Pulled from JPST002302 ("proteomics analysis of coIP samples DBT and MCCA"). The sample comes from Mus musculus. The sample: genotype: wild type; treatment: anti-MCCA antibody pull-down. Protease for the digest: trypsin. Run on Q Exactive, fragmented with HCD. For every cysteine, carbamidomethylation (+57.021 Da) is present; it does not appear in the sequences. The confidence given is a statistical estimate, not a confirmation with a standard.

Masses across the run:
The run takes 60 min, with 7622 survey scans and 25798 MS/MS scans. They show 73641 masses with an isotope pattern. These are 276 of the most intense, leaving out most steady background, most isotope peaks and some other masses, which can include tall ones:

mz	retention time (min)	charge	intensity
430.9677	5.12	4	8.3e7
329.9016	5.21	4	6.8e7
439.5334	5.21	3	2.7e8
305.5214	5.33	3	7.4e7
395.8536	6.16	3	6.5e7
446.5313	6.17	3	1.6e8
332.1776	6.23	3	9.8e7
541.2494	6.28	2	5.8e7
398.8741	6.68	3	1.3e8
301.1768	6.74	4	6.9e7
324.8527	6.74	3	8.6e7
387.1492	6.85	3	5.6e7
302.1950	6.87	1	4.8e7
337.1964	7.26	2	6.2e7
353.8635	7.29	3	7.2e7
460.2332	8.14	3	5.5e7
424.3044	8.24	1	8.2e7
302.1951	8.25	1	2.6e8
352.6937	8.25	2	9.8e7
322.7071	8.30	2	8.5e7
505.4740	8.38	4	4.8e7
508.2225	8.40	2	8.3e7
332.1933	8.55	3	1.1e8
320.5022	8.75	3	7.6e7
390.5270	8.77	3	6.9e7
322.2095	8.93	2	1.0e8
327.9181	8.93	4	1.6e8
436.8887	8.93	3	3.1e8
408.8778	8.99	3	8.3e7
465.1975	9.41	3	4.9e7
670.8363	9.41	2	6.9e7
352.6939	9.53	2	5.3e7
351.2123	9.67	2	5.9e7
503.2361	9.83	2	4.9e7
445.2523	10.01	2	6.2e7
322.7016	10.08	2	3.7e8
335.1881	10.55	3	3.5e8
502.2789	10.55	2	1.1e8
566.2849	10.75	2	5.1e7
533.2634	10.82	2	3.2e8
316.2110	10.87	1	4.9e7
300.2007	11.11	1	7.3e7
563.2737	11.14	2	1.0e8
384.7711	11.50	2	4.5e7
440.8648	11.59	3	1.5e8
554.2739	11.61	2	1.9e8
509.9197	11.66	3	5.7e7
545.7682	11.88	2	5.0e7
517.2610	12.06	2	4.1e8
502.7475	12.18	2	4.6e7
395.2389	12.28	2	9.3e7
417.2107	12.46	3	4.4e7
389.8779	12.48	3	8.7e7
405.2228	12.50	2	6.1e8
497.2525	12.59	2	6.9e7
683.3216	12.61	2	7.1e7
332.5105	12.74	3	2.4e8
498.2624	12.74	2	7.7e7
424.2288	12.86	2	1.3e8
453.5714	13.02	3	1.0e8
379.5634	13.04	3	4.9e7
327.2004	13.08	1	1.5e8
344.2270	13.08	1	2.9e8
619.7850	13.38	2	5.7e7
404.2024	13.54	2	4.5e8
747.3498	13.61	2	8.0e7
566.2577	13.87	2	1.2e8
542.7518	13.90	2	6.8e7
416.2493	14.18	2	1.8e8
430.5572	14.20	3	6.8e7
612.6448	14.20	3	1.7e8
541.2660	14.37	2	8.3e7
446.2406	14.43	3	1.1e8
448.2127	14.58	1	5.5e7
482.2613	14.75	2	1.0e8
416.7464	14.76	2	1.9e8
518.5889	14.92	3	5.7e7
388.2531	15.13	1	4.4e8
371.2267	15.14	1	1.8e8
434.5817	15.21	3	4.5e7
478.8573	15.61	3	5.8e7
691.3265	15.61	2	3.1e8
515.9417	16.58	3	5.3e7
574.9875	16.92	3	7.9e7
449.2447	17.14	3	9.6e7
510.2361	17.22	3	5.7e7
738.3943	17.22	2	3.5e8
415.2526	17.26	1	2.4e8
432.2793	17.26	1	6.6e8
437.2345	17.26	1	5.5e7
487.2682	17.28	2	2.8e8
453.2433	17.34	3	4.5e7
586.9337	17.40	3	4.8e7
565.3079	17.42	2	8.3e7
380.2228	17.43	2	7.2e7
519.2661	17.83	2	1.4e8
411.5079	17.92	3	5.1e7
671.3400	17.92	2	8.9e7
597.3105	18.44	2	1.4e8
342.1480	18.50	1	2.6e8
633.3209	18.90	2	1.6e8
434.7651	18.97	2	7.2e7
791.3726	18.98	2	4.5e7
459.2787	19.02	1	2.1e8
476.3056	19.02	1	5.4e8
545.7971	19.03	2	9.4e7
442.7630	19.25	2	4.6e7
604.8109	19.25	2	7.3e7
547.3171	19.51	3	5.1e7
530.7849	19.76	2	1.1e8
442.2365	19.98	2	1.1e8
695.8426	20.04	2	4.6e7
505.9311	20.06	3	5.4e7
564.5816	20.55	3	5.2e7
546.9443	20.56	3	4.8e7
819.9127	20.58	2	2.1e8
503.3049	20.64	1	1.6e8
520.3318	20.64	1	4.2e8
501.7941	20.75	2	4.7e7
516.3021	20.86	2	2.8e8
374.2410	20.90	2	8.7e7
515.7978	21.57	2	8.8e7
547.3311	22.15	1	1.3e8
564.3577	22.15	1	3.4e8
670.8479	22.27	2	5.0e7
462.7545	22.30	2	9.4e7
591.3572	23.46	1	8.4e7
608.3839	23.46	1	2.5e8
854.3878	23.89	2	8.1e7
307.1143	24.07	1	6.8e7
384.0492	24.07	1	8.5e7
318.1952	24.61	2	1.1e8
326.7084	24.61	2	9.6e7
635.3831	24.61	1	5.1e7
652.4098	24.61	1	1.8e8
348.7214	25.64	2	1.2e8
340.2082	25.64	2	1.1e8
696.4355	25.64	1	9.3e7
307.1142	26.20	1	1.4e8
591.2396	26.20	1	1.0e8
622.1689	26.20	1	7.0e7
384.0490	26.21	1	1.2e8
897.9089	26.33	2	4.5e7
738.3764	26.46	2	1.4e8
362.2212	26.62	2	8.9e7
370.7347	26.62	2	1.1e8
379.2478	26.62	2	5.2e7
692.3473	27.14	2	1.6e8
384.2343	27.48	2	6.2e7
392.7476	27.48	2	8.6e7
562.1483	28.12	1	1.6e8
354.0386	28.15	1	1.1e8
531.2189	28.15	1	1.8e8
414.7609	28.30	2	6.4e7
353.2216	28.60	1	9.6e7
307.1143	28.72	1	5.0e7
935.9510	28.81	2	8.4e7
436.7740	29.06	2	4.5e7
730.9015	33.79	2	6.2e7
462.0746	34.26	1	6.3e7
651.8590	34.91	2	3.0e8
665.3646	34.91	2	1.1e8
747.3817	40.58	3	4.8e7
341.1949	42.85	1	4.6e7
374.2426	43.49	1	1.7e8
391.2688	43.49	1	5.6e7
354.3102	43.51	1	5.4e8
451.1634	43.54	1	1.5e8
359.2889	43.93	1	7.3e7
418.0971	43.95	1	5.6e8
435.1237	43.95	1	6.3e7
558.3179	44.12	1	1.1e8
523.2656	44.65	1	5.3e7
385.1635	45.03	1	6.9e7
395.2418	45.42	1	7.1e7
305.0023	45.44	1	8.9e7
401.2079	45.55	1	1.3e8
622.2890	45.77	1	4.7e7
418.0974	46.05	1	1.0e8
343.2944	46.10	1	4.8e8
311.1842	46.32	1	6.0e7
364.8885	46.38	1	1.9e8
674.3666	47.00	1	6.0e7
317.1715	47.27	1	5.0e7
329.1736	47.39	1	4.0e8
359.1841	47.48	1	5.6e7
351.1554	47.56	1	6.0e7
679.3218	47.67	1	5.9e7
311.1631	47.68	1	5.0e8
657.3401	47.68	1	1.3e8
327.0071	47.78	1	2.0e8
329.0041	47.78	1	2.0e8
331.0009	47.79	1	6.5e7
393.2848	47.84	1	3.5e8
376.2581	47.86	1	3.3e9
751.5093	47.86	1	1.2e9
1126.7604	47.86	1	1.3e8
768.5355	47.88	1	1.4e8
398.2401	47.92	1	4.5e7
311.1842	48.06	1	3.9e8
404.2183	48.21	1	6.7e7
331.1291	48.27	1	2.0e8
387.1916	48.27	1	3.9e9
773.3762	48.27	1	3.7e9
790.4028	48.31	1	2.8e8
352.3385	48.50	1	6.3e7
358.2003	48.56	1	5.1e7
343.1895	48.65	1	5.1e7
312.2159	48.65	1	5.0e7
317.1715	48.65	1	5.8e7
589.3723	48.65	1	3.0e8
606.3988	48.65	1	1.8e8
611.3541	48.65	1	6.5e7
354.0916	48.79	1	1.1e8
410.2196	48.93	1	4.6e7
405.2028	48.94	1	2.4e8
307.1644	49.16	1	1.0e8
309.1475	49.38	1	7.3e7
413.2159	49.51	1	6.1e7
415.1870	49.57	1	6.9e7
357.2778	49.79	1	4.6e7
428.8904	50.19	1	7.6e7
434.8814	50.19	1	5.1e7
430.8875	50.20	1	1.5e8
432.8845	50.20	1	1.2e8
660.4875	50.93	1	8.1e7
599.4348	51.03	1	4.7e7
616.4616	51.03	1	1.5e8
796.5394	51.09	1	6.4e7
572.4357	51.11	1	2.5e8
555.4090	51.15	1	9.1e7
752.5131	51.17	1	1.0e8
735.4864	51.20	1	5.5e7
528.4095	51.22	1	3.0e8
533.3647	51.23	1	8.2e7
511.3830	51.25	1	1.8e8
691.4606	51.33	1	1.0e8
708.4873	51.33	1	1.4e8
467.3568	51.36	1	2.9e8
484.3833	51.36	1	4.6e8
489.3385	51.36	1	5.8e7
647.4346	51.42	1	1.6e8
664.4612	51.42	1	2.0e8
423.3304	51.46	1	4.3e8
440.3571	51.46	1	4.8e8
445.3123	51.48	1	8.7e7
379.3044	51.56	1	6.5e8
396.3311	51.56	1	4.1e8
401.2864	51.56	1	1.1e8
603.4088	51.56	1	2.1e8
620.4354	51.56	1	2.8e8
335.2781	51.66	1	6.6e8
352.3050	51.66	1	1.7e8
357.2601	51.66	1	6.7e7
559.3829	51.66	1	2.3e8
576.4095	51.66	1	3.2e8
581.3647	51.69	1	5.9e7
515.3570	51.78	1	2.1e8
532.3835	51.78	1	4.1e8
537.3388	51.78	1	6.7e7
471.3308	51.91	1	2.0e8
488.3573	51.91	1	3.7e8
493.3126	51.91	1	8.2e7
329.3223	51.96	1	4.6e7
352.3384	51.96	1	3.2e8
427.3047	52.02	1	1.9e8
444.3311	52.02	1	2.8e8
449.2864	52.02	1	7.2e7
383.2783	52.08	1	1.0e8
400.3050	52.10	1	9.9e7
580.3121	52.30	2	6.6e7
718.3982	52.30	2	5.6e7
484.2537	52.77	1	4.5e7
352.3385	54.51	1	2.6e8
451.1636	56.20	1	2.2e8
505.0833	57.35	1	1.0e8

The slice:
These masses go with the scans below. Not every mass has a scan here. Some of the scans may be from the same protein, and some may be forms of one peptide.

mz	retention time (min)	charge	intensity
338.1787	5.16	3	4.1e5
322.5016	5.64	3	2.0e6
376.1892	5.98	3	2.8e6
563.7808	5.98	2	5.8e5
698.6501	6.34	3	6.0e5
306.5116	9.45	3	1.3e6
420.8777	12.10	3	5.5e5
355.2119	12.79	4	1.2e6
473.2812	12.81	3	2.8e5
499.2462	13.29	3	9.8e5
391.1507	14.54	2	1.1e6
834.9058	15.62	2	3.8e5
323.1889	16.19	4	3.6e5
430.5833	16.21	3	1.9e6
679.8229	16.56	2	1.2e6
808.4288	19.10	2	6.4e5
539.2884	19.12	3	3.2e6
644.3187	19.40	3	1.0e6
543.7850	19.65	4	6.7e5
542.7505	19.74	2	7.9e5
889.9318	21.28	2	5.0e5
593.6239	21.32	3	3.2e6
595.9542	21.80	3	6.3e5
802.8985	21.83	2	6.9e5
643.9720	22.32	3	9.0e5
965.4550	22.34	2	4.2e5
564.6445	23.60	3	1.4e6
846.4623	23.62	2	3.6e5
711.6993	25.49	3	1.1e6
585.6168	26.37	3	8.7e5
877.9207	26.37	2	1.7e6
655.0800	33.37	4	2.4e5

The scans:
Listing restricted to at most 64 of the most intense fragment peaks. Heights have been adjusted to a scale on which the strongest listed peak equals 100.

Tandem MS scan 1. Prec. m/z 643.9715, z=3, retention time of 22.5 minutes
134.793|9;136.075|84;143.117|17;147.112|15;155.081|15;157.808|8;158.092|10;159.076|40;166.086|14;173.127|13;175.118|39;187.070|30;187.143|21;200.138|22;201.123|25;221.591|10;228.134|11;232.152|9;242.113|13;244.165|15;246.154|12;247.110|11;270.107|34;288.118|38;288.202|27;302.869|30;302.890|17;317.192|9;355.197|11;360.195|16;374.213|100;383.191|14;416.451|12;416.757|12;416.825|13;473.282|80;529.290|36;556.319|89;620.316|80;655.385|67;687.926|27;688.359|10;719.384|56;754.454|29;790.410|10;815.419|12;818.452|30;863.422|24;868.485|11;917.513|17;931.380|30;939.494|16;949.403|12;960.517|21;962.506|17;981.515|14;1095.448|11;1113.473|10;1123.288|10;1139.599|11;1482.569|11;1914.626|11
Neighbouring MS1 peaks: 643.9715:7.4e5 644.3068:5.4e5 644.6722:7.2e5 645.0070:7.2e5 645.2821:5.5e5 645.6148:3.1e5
Assignments: 175.12 y1 +R, 246.15 y2 +A, 317.19 y3 +A, 374.21 y4 +G, 473.28 y5 +V, 620.32 y6 +M[+15.9949], 719.38 y7 +V, 360.20 y7^2, 818.45 y8 +V, 981.52 y9 +Y, 187.07 b2 +DA, 288.12 b3 +T, 158.09 y1-NH3, 556.32 y6-CH4SO, 655.39 y7-CH4SO, 754.45 y8-CH4SO, 917.51 y9-CH4SO, 863.42 y16-H2O^2, 270.11 b3-H2O, 383.19 b4-H2O, 931.38 b9-H2O, 159.08 a2, 228.13 int. VGA, 247.11 int. VM[+15.9949], 136.08 imm Y
Candidates: {"DATLQDM[+15.9949]GTYVVM[+15.9949]VGAAR": "99%"}
Protein: Titin (Ttn, A2ASS6)

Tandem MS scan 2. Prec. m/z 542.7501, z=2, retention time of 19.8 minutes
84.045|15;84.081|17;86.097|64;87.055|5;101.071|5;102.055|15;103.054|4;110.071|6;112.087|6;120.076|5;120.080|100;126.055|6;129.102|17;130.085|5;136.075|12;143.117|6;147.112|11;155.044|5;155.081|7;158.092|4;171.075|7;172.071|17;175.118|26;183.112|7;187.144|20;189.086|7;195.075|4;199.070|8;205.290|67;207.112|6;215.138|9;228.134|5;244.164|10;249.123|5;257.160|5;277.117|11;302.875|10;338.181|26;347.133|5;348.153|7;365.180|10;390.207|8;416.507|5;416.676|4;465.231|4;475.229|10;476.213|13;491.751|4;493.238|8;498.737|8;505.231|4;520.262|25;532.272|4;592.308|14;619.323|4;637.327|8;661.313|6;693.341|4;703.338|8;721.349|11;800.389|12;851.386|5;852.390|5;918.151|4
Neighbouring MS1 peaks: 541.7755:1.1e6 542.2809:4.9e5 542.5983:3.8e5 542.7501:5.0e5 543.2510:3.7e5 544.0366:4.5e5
Assignments: 147.11 y1 +K, 365.18 y2 +W[+31.9898], 493.24 y3 +Q, 592.31 y4 +V, 721.35 y5 +E, 129.10 y1-H2O, 130.09 y1-NH3, 348.15 y2-NH3, 475.23 y3-H2O, 476.21 y3-NH3, 703.34 y5-H2O, 851.39 y6-NH3, 199.07 b2-H2O, 102.06 a1, 189.09 a2, 84.05 imm E-H2O, 84.08 imm K-NH3, 101.07 imm Q, 120.08 imm F, 852.39 y6-NH3 isotope
Candidates: {"ESFEVQW[+31.9898]K": "90%"}
Protein: Titin (Ttn, A2ASS6)

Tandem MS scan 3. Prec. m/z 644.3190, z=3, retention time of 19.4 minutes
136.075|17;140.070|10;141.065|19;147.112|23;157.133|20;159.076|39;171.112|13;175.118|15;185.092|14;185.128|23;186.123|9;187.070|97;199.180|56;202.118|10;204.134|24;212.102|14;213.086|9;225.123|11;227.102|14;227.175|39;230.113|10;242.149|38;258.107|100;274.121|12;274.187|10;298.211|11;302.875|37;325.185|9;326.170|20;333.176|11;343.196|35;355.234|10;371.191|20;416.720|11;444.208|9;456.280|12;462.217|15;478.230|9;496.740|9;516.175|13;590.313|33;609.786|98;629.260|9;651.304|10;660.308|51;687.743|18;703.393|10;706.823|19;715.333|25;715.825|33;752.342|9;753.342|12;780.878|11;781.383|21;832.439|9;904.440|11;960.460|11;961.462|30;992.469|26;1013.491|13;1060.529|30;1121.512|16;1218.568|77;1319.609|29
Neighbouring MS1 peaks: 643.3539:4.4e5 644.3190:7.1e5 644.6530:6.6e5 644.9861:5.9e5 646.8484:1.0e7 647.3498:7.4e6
Assignments: 147.11 y1 +K, 204.13 y2 +G, 333.18 y3 +E, 462.22 y4 +E, 590.31 y5 +K, 703.39 y6 +I, 832.44 y7 +E, 416.72 y7^2, 992.47 y8 +C, 496.74 y8^2, 1121.51 y9 +E, 1218.57 y10 +P, 609.79 y10^2, 1319.61 y11 +T, 660.31 y11^2, 780.88 y13^2 +LQ, 187.07 b2 +GE, 258.11 b3 +A, 371.19 b4 +L, 186.12 y2-H2O, 444.21 y4-H2O, 343.20 y6-H2O^2, 651.30 y11-H2O^2, 715.33 y12-H2O^2, 715.83 y12-NH3^2, 159.08 a2, 230.11 a3, 157.13 int. AL-CO, 185.13 int. AL, 199.18 int. LL-CO, 227.10 int. PE, 227.18 int. LL, 242.15 int. LQ, 298.21 int. ALL, 355.23 int. LLQ, 456.28 int. LLQT, 516.18 int. PECE, 629.26 int. PECEI
Candidates: {"GEALLQTPECEIKEEGK": "99%"}
Protein: Titin (Ttn, A2ASS6)

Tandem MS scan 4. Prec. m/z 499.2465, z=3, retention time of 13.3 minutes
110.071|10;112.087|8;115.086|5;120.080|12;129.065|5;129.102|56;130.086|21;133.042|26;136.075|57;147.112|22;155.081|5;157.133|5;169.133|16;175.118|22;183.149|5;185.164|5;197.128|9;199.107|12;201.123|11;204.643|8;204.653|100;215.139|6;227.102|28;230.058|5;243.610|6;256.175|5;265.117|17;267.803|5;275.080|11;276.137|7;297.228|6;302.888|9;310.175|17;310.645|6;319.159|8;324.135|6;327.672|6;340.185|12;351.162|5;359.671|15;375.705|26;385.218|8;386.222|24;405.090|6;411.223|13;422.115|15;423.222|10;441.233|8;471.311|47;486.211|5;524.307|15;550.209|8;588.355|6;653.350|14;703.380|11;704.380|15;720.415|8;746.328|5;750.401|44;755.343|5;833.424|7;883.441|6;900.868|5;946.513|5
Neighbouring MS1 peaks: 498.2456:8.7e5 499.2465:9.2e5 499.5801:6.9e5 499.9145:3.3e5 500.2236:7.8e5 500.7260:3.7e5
Assignments: 147.11 y1 +K, 310.18 y2 +Y, 411.22 y3 +T, 524.31 y4 +L, 653.35 y5 +E, 750.40 y6 +P, 375.71 y6^2, 946.51 y8 +PV, 275.08 b2 +CN, 422.12 b3 +M[+15.9949], 550.21 b4 +K, 324.14 b5^2 +P, 746.33 b6 +V, 129.10 y1-H2O, 130.09 y1-NH3, 405.09 b3-NH3, 486.21 b4-CH4SO, 133.04 a1, 340.19 int. PEL, 423.22 int. PVPE, 441.23 int. PELT, 136.08 imm Y
Candidates: {"CNM[+15.9949]KPVPELTYK": "99%"}
Protein: Titin (Ttn, A2ASS6)

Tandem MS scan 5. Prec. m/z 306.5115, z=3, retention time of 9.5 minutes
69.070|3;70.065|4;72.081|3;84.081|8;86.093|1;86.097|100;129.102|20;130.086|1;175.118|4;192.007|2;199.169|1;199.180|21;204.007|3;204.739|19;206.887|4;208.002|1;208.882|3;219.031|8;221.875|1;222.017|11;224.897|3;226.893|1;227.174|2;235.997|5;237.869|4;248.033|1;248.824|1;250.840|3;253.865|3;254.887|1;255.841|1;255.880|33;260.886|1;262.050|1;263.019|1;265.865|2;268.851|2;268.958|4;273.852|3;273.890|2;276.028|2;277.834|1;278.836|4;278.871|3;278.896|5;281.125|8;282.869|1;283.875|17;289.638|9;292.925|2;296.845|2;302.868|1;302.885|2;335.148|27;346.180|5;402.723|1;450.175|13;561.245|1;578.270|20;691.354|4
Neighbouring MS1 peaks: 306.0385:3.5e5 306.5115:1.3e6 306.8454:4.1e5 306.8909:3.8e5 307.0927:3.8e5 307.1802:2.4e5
Assignments: 175.12 y1 +R, 335.15 y2 +C, 450.18 y3 +D, 578.27 y4 +K, 289.64 y4^2, 691.35 y5 +I, 346.18 y5^2, 402.72 y6^2 +I, 227.17 b2 +LI, 561.25 y4-NH3, 281.13 y4-NH3^2, 199.18 a2, 84.08 imm K-NH3, 86.10 imm L/I
Candidates: {"LIIKDCR": "99%"}
Protein: Titin (Ttn, A2ASS6)

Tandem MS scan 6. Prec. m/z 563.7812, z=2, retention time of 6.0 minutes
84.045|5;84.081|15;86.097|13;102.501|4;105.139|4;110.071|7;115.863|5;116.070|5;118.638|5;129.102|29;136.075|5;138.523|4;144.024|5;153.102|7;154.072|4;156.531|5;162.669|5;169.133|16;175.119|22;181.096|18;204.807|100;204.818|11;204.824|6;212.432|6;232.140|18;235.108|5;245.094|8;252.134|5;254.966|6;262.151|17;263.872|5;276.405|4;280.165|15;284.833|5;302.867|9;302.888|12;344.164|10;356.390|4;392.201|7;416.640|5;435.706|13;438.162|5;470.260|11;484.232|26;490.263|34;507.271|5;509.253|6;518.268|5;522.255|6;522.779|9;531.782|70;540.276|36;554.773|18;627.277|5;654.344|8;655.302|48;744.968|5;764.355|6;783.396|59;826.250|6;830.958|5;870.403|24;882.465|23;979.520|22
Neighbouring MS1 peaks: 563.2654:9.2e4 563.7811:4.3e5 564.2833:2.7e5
Assignments: 175.12 y1 +R, 540.28 y4 +TTY, 655.30 y5 +D, 783.40 y6 +K, 392.20 y6^2, 882.47 y7 +V, 979.52 y8 +P, 490.26 y8^2, 245.09 b2 +M[+15.9949]P, 344.16 b3 +V, 181.10 b2-CH4SO, 280.17 b3-CH4SO, 531.78 prec-CH4SO^2, 554.77 prec-H2O^2, 84.08 imm K-NH3, 136.08 imm Y
Candidates: {"M[+15.9949]PVKDTTYR": "99%"}
Protein: Titin (Ttn, A2ASS6)

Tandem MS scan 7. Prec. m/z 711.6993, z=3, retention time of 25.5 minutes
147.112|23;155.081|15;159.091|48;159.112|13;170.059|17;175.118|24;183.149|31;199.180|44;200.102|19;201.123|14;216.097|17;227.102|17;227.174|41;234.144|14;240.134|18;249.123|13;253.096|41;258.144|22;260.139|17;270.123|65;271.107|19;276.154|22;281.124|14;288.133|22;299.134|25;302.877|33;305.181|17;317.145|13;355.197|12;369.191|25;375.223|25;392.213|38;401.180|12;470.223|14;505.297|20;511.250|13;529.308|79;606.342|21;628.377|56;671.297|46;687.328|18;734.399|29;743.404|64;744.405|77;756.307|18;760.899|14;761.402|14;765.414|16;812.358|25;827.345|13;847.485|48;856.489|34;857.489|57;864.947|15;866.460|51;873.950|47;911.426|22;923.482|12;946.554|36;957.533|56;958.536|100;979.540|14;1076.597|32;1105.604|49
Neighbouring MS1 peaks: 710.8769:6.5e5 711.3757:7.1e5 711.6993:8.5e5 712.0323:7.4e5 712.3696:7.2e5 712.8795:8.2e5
Assignments: 147.11 y1 +K, 276.15 y2 +E, 375.22 y3 +V, 765.41 y6 +NYI, 866.46 y7 +T, 979.54 y8 +I, 1076.60 y9 +P, 760.90 y14^2, 873.95 y16^2 +PE, 923.48 y17^2 +V, 288.13 b2 +WT, 258.14 y2-H2O, 864.95 y16-H2O^2, 270.12 b2-H2O, 369.19 b3-H2O, 260.14 a2, 299.13 int. GGSP, 355.20 int. PEK, 470.22 int. PEKD, 159.09 imm W, 761.40 y14^2 isotope
Candidates: {"WTVPEKDGGSPITNYIVEK": "99%"}
Protein: Titin (Ttn, A2ASS6)

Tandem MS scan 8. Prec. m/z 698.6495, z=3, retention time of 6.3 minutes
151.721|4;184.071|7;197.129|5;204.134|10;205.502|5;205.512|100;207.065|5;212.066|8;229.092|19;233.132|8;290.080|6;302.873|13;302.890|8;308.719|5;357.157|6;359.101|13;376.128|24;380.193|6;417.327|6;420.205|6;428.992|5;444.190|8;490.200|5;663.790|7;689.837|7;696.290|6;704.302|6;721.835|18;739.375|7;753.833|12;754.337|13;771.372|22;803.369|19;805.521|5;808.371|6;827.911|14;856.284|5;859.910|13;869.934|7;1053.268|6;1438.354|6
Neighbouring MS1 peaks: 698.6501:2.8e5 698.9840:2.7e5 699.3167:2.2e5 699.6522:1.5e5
Assignments: 204.13 y2 +GK, 420.21 y4 +SE, 490.20 y8^2, 704.30 y12^2, 753.83 y13^2 +V, 803.37 y14^2 +V, 859.91 y15^2 +I, 229.09 b2 +NN, 376.13 b3 +M[+15.9949], 212.07 b2-NH3, 359.10 b3-NH3, 754.34 y13^2 isotope
Candidates: {"NNM[+15.9949]IVVQGDKHQM[+31.9898]MSEGK": "20%", "NNM[+15.9949]IVVQGDKHQMM[+31.9898]SEGK": "20%", "something unlisted": "60%"}
Positional isomers that this scan does not fully resolve.
Protein: Titin (Ttn, A2ASS6), if the peptide is right

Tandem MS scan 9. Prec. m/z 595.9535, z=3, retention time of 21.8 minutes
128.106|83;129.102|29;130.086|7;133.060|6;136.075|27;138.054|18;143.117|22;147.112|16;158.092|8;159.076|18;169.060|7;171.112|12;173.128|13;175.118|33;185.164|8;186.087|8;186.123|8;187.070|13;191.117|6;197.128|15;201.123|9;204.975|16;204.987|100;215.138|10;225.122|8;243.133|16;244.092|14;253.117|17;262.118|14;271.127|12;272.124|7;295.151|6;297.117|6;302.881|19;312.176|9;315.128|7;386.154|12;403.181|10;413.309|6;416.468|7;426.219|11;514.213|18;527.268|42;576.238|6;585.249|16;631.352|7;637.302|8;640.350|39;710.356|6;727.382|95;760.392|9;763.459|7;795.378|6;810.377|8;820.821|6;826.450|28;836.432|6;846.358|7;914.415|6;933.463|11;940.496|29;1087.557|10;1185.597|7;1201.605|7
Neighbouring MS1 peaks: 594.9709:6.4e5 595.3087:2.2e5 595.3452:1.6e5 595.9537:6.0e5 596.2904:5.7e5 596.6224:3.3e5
Assignments: 175.12 y1 +R, 312.18 y2 +H, 426.22 y3 +N, 527.27 y4 +T, 640.35 y5 +L, 727.38 y6 +S, 826.45 y7 +V, 940.50 y8 +N, 1087.56 y9 +F, 1201.61 y10 +N, 271.13 b2 +[+42.0106]-LD, 386.15 b3 +D, 514.21 b4 +Q, 585.25 b5 +A, 846.36 b7 +NF, 158.09 y1-NH3, 295.15 y2-NH3, 710.36 y6-NH3, 253.12 b2-H2O, 128.11 a1, 243.13 a2, 173.13 int. SL-CO, 186.09 int. AN, 197.13 int. LT-H2O, 201.12 int. SL, 215.14 int. LT, 244.09 int. DQ, 262.12 int. NF, 315.13 int. DQA
Candidates: {"[+42.0106]-LDDQANFNVSLTNHR": "90%"}
Protein: Titin (Ttn, A2ASS6)

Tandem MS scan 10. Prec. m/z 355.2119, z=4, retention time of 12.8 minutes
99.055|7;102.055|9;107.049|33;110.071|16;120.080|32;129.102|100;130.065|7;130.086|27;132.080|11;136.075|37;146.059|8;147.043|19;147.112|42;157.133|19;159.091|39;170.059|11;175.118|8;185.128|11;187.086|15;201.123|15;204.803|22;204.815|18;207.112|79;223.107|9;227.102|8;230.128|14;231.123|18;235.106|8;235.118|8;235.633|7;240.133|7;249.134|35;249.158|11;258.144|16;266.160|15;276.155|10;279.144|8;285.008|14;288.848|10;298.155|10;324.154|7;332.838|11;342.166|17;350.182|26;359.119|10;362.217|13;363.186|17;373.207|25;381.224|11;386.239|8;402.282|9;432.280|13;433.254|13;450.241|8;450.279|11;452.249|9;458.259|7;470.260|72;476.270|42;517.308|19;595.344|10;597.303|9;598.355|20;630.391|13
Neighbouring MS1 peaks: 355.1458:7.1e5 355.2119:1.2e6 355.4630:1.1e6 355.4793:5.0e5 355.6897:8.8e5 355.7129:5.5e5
Assignments: 147.11 y1 +K, 276.16 y2 +E, 373.21 y3 +P, 470.26 y4 +P, 235.63 y4^2, 598.36 y5 +K, 266.16 b2 +KH, 450.28 b4 +IA, 129.10 y1-H2O, 130.09 y1-NH3, 258.14 y2-H2O, 452.25 y4-H2O, 476.27 y8-NH3^2, 249.13 b2-NH3, 362.22 b3-NH3, 433.25 b4-NH3, 324.15 int. PPE, 102.06 imm E, 110.07 imm H, 159.09 imm W
Candidates: {"KHIAIAWKPPEK": "99%"}
Protein: Titin (Ttn, A2ASS6)

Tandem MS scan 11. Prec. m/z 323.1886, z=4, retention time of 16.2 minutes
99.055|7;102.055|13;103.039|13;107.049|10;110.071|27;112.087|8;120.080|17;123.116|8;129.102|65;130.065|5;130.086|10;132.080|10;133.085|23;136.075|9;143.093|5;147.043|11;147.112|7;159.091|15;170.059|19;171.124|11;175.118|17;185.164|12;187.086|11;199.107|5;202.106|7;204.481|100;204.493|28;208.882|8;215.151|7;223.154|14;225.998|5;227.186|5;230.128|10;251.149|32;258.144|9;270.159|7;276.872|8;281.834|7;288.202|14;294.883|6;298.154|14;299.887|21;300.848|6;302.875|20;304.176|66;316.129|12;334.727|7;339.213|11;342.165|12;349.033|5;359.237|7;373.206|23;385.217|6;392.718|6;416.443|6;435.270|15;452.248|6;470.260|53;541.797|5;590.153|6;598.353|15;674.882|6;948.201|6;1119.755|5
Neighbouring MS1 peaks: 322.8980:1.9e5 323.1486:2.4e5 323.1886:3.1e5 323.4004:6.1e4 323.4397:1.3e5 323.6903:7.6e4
Compared with scan 10, the neutral mass is about 128.09 Da lighter. The peaks in common include that scan's y1, y3, y4 and y5.
Assignments: 147.11 y1 +K, 373.21 y3 +PE, 470.26 y4 +P, 598.35 y5 +K, 392.72 y6^2 +W, 251.15 b2 +HI, 435.27 b4 +AI, 129.10 y1-H2O, 130.09 y1-NH3, 258.14 y2-H2O, 452.25 y4-H2O, 304.18 b3-H2O, 223.15 a2, 102.06 imm E, 110.07 imm H, 159.09 imm W
Candidates: {"HIAIAWKPPEK": "99%"}
Protein: Titin (Ttn, A2ASS6)

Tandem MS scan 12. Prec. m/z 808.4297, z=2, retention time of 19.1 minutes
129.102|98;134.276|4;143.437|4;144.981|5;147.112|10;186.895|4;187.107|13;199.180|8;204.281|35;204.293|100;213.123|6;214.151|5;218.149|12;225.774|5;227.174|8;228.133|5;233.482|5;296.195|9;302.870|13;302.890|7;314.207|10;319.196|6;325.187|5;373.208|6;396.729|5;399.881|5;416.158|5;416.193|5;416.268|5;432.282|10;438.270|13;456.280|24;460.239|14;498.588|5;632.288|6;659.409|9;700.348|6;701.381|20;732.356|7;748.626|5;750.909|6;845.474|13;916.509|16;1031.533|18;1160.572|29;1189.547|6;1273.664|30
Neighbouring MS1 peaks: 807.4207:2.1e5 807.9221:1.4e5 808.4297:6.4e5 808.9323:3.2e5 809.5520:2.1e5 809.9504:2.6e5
Assignments: 147.11 y1 +K, 218.15 y2 +A, 319.20 y3 +T, 432.28 y4 +L, 659.41 y6 +VQ, 845.47 y8 +GE, 916.51 y9 +A, 1031.53 y10 +D, 1160.57 y11 +E, 1273.66 y12 +L, 701.38 y13^2 +K, 750.91 y14^2 +V, 456.28 b4, 700.35 b6 +ED, 129.10 y1-H2O, 325.19 b3-H2O, 438.27 b4-H2O, 187.11 a2
Candidates: {"DVKLEDAGEVQLTAK": "99%"}
Protein: Titin (Ttn, A2ASS6)

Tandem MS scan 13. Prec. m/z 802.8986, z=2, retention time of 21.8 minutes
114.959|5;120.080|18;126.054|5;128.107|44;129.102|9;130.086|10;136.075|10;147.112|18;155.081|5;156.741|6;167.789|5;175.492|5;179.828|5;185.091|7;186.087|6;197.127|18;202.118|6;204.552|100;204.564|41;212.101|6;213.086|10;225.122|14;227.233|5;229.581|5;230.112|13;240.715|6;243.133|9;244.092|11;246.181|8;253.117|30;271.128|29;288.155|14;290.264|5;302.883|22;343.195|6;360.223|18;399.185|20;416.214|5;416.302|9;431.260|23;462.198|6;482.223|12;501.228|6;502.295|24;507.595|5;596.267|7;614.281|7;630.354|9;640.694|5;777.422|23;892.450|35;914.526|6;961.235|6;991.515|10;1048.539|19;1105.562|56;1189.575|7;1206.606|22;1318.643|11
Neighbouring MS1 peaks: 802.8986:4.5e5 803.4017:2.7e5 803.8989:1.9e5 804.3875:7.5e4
Assignments: 147.11 y1 +K, 246.18 y2 +V, 360.22 y3 +N, 431.26 y4 +A, 502.30 y5 +A, 630.35 y6 +Q, 777.42 y7 +F, 892.45 y8 +D, 991.52 y9 +V, 1048.54 y10 +G, 1105.56 y11 +G, 1206.61 y12 +T, 271.13 b2 +[+42.0106]-LD, 399.19 b3 +Q, 614.28 b6 +TGG, 129.10 y1-H2O, 130.09 y1-NH3, 343.20 y3-NH3, 1189.58 y12-NH3, 253.12 b2-H2O, 482.22 b4-H2O, 596.27 b6-H2O, 128.11 a1, 243.13 a2, 186.09 int. AN, 202.12 int. QT-CO, 212.10 int. QT-H2O, 230.11 int. QT, 244.09 int. DQ, 462.20 int. DFQA, 120.08 imm F
Candidates: {"[+42.0106]-LDQTGGVDFQAANVK": "85%", "something unlisted": "15%"}
Protein: Titin (Ttn, A2ASS6)

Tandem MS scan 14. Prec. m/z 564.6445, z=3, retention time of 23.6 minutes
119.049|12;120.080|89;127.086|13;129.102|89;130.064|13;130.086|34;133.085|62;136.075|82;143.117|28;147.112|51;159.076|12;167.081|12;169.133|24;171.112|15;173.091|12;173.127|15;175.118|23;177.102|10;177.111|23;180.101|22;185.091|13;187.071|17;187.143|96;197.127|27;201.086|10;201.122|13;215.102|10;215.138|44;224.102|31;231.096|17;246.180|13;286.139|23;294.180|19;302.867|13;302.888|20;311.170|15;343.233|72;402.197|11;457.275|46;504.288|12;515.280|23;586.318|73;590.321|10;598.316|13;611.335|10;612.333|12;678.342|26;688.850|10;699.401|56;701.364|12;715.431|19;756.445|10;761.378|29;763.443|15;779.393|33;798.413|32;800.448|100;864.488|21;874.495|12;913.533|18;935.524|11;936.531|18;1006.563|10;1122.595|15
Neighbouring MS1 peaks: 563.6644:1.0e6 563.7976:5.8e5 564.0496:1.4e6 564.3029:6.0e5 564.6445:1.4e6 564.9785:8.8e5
Assignments: 147.11 y1 +K, 246.18 y2 +V, 343.23 y3 +P, 457.28 y4 +N, 586.32 y5 +E, 699.40 y6 +L, 800.45 y7 +T, 913.53 y8 +L, 173.09 b3^2 +TDK, 402.20 b4 +G, 515.28 b5 +I, 678.34 b6 +Y, 779.39 b7 +T, 129.10 y1-H2O, 130.09 y1-NH3, 761.38 b7-H2O, 311.17 int. NPV, 136.08 imm Y
Candidates: {"TDKGIYTLTLENPVK": "99%"}
Protein: Titin (Ttn, A2ASS6)

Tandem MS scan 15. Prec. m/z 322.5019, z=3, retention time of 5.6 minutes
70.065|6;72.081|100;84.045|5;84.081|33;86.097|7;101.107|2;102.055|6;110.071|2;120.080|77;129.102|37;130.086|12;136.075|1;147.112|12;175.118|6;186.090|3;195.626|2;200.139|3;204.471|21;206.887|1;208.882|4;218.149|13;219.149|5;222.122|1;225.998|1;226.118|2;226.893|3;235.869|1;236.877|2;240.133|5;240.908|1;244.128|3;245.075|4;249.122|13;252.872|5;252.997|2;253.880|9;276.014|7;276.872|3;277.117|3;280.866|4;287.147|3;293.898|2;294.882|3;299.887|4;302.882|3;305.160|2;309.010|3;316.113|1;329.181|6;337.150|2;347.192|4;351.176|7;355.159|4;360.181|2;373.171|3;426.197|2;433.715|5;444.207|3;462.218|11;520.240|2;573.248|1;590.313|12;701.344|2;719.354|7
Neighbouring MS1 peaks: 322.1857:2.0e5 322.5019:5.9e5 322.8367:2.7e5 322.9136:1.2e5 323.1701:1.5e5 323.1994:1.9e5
Assignments: 147.11 y1 +K, 218.15 y2 +A, 347.19 y3 +E, 462.22 y4 +D, 590.31 y5 +K, 719.35 y6 +E, 360.18 y6^2, 433.72 y7^2 +F, 129.10 y1-H2O, 130.09 y1-NH3, 200.14 y2-H2O, 329.18 y3-H2O, 444.21 y4-H2O, 287.15 y5-NH3^2, 701.34 y6-H2O, 351.18 y6-H2O^2, 244.13 b4-NH3^2, 219.15 a2, 245.08 int. DE, 249.12 int. FE-CO, 277.12 int. FE, 316.11 int. DEA, 355.16 int. EKD-H2O, 373.17 int. EKD, 520.24 int. FEKD, 72.08 imm V, 84.05 imm E-H2O, 84.08 imm K-NH3, 101.11 imm K, 102.06 imm E, 120.08 imm F
Candidates: {"VFEKDEAK": "99%"}
Protein: Titin (Ttn, A2ASS6)

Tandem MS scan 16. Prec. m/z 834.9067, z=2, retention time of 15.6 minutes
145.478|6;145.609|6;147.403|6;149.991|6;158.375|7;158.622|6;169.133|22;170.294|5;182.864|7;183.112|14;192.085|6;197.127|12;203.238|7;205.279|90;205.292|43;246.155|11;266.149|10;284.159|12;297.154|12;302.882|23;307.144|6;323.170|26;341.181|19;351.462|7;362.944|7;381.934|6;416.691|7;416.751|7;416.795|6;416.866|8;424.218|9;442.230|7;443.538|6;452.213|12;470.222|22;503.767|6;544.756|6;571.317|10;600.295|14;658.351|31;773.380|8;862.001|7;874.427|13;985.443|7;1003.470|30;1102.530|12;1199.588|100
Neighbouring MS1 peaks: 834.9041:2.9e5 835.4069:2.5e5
Assignments: 246.16 y2 +AR, 571.32 y5 +PVE, 658.35 y6 +S, 773.38 y7 +D, 874.43 y8 +T, 1003.47 y9 +E, 1102.53 y10 +V, 1199.59 y11 +P, 600.30 y11^2, 183.11 b2 +[+26.0157]-VG, 284.16 b3 +T, 341.18 b4 +G, 470.22 b5 +E, 985.44 y9-H2O, 266.15 b3-H2O, 323.17 b4-H2O, 452.21 b5-H2O, 442.23 a5, 169.13 int. PV-CO, 197.13 int. PV
Candidates: {"[+26.0157]-VGTGEPVETDSPVEAR": "85%", "something unlisted": "15%"}
Protein: Titin (Ttn, A2ASS6)

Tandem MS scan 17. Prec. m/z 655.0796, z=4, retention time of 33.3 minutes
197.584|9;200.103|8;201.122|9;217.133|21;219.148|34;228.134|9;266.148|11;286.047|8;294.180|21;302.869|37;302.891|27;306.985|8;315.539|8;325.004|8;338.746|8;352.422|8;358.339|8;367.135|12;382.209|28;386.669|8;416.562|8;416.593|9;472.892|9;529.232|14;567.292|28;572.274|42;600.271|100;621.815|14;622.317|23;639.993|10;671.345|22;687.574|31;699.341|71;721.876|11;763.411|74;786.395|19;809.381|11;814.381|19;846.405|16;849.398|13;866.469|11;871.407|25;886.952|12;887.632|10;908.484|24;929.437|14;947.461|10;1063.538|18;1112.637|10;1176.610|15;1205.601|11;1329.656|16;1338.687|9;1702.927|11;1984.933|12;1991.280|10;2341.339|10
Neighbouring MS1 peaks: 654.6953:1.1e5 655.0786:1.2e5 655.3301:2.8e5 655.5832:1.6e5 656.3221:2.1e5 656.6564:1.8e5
Assignments: 294.18 y2 +FK, 567.29 y4 +SW, 763.41 y6 +PV, 382.21 y6^2, 621.82 y10^2, 1329.66 y11 +S, 721.88 y12^2 +L, 786.40 y13^2 +E, 529.23 b4, 600.27 b5 +A, 699.34 b6 +V, 846.41 b7 +F, 947.46 b8 +T, 814.38 b14^2, 871.41 b15^2 +N, 929.44 b8-H2O, 572.27 a5, 671.35 a6, 201.12 int. TV, 228.13 int. NI, 367.14 int. HDN
Candidates: {"ERENAVFTVELSHDNIPVSWFK": "99%"}
Protein: Titin (Ttn, A2ASS6)

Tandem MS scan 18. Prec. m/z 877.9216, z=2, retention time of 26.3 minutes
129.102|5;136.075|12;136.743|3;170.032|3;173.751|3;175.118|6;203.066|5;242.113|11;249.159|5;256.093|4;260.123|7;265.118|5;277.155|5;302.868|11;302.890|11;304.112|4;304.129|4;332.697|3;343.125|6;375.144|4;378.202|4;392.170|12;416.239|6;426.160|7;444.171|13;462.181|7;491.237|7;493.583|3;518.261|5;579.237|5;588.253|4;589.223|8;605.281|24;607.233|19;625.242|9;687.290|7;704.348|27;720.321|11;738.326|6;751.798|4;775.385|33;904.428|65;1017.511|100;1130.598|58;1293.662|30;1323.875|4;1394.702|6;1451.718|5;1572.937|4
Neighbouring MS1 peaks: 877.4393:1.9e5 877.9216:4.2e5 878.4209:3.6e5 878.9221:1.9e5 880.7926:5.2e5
Assignments: 175.12 y1 +R, 392.17 y3 +CG, 491.24 y4 +V, 605.28 y5 +N, 704.35 y6 +V, 775.39 y7 +A, 904.43 y8 +E, 1017.51 y9 +I, 1130.60 y10 +I, 1293.66 y11 +Y, 1394.70 y12 +T, 1451.72 y13 +G, 203.07 b2 +SD, 304.11 b3 +T, 462.18 b5 +GT, 625.24 b6 +Y, 738.33 b7 +I, 375.14 y3-NH3, 588.25 y5-NH3, 343.13 b4-H2O, 444.17 b5-H2O, 607.23 b6-H2O, 720.32 b7-H2O, 242.11 int. TGT-H2O, 249.16 int. YI-CO, 260.12 int. TGT, 265.12 int. TY, 277.16 int. YI, 378.20 int. TYI, 136.08 imm Y
Candidates: {"SDTGTYIIEAVNVCGR": "99%"}
Protein: Titin (Ttn, A2ASS6)

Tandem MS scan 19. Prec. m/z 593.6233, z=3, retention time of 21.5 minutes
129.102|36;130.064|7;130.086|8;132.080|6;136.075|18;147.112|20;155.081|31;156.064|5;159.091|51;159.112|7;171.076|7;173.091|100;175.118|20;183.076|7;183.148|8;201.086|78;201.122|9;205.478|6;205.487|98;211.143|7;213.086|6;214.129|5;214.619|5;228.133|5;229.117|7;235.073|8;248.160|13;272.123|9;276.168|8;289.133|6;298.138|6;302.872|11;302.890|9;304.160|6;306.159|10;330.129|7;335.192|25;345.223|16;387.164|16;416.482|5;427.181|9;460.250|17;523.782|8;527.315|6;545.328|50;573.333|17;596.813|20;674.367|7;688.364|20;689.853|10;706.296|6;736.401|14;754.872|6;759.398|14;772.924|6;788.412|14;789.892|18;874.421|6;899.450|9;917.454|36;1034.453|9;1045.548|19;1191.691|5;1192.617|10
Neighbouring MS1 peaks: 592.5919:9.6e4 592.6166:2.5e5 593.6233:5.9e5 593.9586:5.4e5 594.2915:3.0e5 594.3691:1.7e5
Assignments: 147.11 y1 +K, 248.16 y2 +T, 335.19 y3 +S, 545.33 y5 +PL, 674.37 y6 +E, 788.41 y7 +N, 917.45 y8 +E, 1045.55 y9 +K, 1192.62 y10 +F, 596.81 y10^2, 689.85 y11^2 +W, 789.89 y13^2 +AE, 201.09 b2 +AE, 272.12 b3 +A, 129.10 y1-H2O, 130.09 y1-NH3, 527.32 y5-H2O, 899.45 y8-H2O, 183.08 b2-H2O, 173.09 a2, 183.15 int. PL-CO, 201.12 int. LS, 211.14 int. PL, 276.17 int. FK, 330.13 int. EAE, 387.16 int. AEW, 159.09 imm W
Candidates: {"AEAEWFKENEPLSTK": "99%"}
Protein: Titin (Ttn, A2ASS6)

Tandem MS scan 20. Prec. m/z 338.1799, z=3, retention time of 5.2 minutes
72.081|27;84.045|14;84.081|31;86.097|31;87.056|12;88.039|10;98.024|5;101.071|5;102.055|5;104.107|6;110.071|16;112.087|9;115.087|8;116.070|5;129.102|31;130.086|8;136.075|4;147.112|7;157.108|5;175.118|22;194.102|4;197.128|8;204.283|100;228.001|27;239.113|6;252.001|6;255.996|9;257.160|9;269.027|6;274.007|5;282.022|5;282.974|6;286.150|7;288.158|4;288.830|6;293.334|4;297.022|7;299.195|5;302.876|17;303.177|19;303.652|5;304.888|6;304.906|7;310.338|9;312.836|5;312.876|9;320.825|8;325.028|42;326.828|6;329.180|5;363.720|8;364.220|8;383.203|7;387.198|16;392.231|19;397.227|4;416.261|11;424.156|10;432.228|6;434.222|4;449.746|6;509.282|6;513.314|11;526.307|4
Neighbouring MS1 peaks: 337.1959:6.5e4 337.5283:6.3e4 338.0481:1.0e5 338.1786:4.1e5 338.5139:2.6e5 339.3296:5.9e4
Assignments: 175.12 y1 +R, 303.18 y2 +Q, 416.26 y3 +I, 513.31 y4 +P, 257.16 y4^2, 363.72 y6^2 +GR, 392.23 y7^2 +G, 449.75 y8^2 +D, 157.11 y1-H2O, 286.15 y2-NH3, 87.06 a1, 84.05 imm Q-NH3, 86.10 imm L/I, 88.04 imm D, 101.07 imm Q, 112.09 imm R-NH3
Candidates: {"NDGGRPIQR": "99%"}
Protein: Titin (Ttn, A2ASS6)

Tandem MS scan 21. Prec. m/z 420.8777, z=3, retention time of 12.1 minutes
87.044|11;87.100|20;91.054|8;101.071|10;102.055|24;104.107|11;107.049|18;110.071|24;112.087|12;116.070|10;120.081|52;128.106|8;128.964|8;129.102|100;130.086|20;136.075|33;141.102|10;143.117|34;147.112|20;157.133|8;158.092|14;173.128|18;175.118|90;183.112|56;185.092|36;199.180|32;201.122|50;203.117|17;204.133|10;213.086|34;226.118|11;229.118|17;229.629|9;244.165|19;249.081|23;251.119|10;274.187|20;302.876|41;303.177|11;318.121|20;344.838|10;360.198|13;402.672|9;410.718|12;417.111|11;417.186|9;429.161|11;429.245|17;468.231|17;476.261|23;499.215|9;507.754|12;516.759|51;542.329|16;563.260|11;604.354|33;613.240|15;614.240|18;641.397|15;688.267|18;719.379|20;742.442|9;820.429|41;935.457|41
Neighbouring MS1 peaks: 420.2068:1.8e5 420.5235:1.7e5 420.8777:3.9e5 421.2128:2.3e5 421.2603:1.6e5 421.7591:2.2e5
Assignments: 175.12 y1 +R, 274.19 y2 +V, 476.26 y3 +W[+15.9949], 604.35 y4 +K, 719.38 y5 +D, 360.20 y5^2, 820.43 y6 +T, 410.72 y6^2, 935.46 y7 +D, 468.23 y7^2, 516.76 y8^2 +P, 344.84 y8^3, 229.12 b2 +LD, 158.09 y1-NH3, 507.75 y8-H2O^2, 201.12 a2, 429.16 int. DPDT, 112.09 imm R-NH3
Candidates: {"LDPDTDKW[+15.9949]VR": "90%"}
Protein: Titin (Ttn, A2ASS6)

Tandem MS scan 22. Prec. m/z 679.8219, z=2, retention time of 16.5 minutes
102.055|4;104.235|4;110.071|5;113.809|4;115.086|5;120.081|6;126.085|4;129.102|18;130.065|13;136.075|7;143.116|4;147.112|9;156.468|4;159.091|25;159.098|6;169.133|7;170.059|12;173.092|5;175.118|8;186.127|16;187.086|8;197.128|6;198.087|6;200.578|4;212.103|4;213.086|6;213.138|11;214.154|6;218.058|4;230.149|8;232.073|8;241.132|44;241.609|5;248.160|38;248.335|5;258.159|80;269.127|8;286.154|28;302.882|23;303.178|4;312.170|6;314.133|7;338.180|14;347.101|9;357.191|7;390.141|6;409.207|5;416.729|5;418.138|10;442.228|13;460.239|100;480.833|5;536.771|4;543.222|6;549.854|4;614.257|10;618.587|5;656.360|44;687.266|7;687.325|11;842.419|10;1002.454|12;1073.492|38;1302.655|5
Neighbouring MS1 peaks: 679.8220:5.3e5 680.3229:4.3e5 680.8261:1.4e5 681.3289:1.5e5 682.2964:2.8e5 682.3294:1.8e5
Assignments: 147.11 y1 +K, 248.16 y2 +T, 460.24 y4 +PD, 656.36 y6 +PV, 842.42 y8 +GE, 1002.45 y9 +C, 1073.49 y10 +A, 286.15 b2 +WV, 357.19 b3 +A, 129.10 y1-H2O, 230.15 y2-H2O, 442.23 y4-H2O, 258.16 a2, 169.13 int. PV-CO, 197.13 int. PV, 213.09 int. PD, 218.06 int. CG, 232.07 int. AC, 314.13 int. PDT, 347.10 int. CGE, 409.21 int. PVPD, 418.14 int. ACGE, 102.06 imm E, 159.09 imm W
Candidates: {"WVACGEPVPDTK": "99%"}
Protein: Titin (Ttn, A2ASS6)

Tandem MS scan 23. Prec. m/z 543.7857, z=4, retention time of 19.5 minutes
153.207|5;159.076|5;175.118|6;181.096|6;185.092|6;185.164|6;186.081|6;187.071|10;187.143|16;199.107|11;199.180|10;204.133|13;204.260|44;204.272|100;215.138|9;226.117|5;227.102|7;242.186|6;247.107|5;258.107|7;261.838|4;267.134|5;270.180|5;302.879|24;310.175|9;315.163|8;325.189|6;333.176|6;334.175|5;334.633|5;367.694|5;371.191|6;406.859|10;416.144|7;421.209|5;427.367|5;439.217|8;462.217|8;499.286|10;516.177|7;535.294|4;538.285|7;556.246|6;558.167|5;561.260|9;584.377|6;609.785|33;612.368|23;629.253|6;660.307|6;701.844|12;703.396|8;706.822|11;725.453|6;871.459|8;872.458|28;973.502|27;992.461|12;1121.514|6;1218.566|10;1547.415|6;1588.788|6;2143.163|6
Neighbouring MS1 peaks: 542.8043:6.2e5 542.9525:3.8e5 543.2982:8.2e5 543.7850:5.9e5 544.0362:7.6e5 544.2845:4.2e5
Relative to scan 3, the neutral mass is about 241.18 Da heavier. Shared peaks include that scan's y3, y4, y6, y8, y9, y10, y10^2 and y11^2. Moved by the same mass: scan 3's b3 to 499.29 (b5 here), b4 to 612.37 (b6 here).
Assignments: 204.13 y2 +GK, 333.18 y3 +E, 462.22 y4 +E, 703.40 y6 +IK, 992.46 y8 +CE, 1121.51 y9 +E, 561.26 y9^2, 1218.57 y10 +P, 609.79 y10^2, 406.86 y10^3, 660.31 y11^2 +T, 242.19 b2 +LK, 499.29 b5 +GEA, 612.37 b6 +L, 725.45 b7 +L, 315.16 y3-H2O, 584.38 a6, 258.11 int. GEA, 371.19 int. GEAL, 516.18 int. PECE
Candidates: {"LKGEALLQTPECEIKEEGK": "99%"}
Protein: Titin (Ttn, A2ASS6)

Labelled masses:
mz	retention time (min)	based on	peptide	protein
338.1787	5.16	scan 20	NDGGRPIQR	Ttn
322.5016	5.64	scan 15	VFEKDEAK	Ttn
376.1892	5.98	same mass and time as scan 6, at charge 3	M[+15.9949]PVKDTTYR	Ttn
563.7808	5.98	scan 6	M[+15.9949]PVKDTTYR	Ttn
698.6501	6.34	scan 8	NNM[+15.9949]IVVQGDKHQM[+31.9898]MSEGK (only a guess)	Ttn, if the peptide is right
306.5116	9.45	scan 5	LIIKDCR	Ttn
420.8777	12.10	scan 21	LDPDTDKW[+15.9949]VR	Ttn
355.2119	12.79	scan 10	KHIAIAWKPPEK	Ttn
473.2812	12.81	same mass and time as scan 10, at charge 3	KHIAIAWKPPEK	Ttn
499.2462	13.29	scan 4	CNM[+15.9949]KPVPELTYK	Ttn
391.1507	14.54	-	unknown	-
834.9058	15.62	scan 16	[+26.0157]-VGTGEPVETDSPVEAR	Ttn
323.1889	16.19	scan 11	HIAIAWKPPEK	Ttn
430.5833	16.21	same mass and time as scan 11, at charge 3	HIAIAWKPPEK	Ttn
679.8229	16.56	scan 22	WVACGEPVPDTK	Ttn
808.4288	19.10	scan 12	DVKLEDAGEVQLTAK	Ttn
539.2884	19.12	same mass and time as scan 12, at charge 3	DVKLEDAGEVQLTAK	Ttn
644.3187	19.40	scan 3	GEALLQTPECEIKEEGK	Ttn
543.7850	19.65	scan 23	LKGEALLQTPECEIKEEGK	Ttn
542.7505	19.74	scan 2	ESFEVQW[+31.9898]K	Ttn
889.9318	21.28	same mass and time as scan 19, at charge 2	AEAEWFKENEPLSTK	Ttn
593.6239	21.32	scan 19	AEAEWFKENEPLSTK	Ttn
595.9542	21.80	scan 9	[+42.0106]-LDDQANFNVSLTNHR	Ttn
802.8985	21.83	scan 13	[+42.0106]-LDQTGGVDFQAANVK	Ttn
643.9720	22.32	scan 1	DATLQDM[+15.9949]GTYVVM[+15.9949]VGAAR	Ttn
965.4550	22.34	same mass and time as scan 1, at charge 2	DATLQDM[+15.9949]GTYVVM[+15.9949]VGAAR	Ttn
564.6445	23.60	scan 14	TDKGIYTLTLENPVK	Ttn
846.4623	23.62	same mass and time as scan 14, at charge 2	TDKGIYTLTLENPVK	Ttn
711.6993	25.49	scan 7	WTVPEKDGGSPITNYIVEK	Ttn
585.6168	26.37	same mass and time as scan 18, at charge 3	SDTGTYIIEAVNVCGR	Ttn
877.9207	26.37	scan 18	SDTGTYIIEAVNVCGR	Ttn
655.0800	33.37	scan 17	ERENAVFTVELSHDNIPVSWFK	Ttn

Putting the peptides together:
- Scans 1, 2, 3, 4, 5, 6, 7, 9, 10, 11, 12, 13, 14, 15, 16, 17, 18, 19, 20, 21, 22 and 23: 22 peptides of Titin (Ttn, A2ASS6). These scans cover residues 13640-13647, 13731-13752, 13930-13948, 13959-13973, 14045-14059, 14367-14374, 14401-14418, 14492-14506, 14668-14674, 14818-14832, 14959-14974, 15130-15141, 15249-15263, 15423-15434, 15545-15560, 15711-15720, 15724-15732, 15893-15911, 15998-16006 and 16088-16099 of its 35213 residues. Scan 8 may belong here too.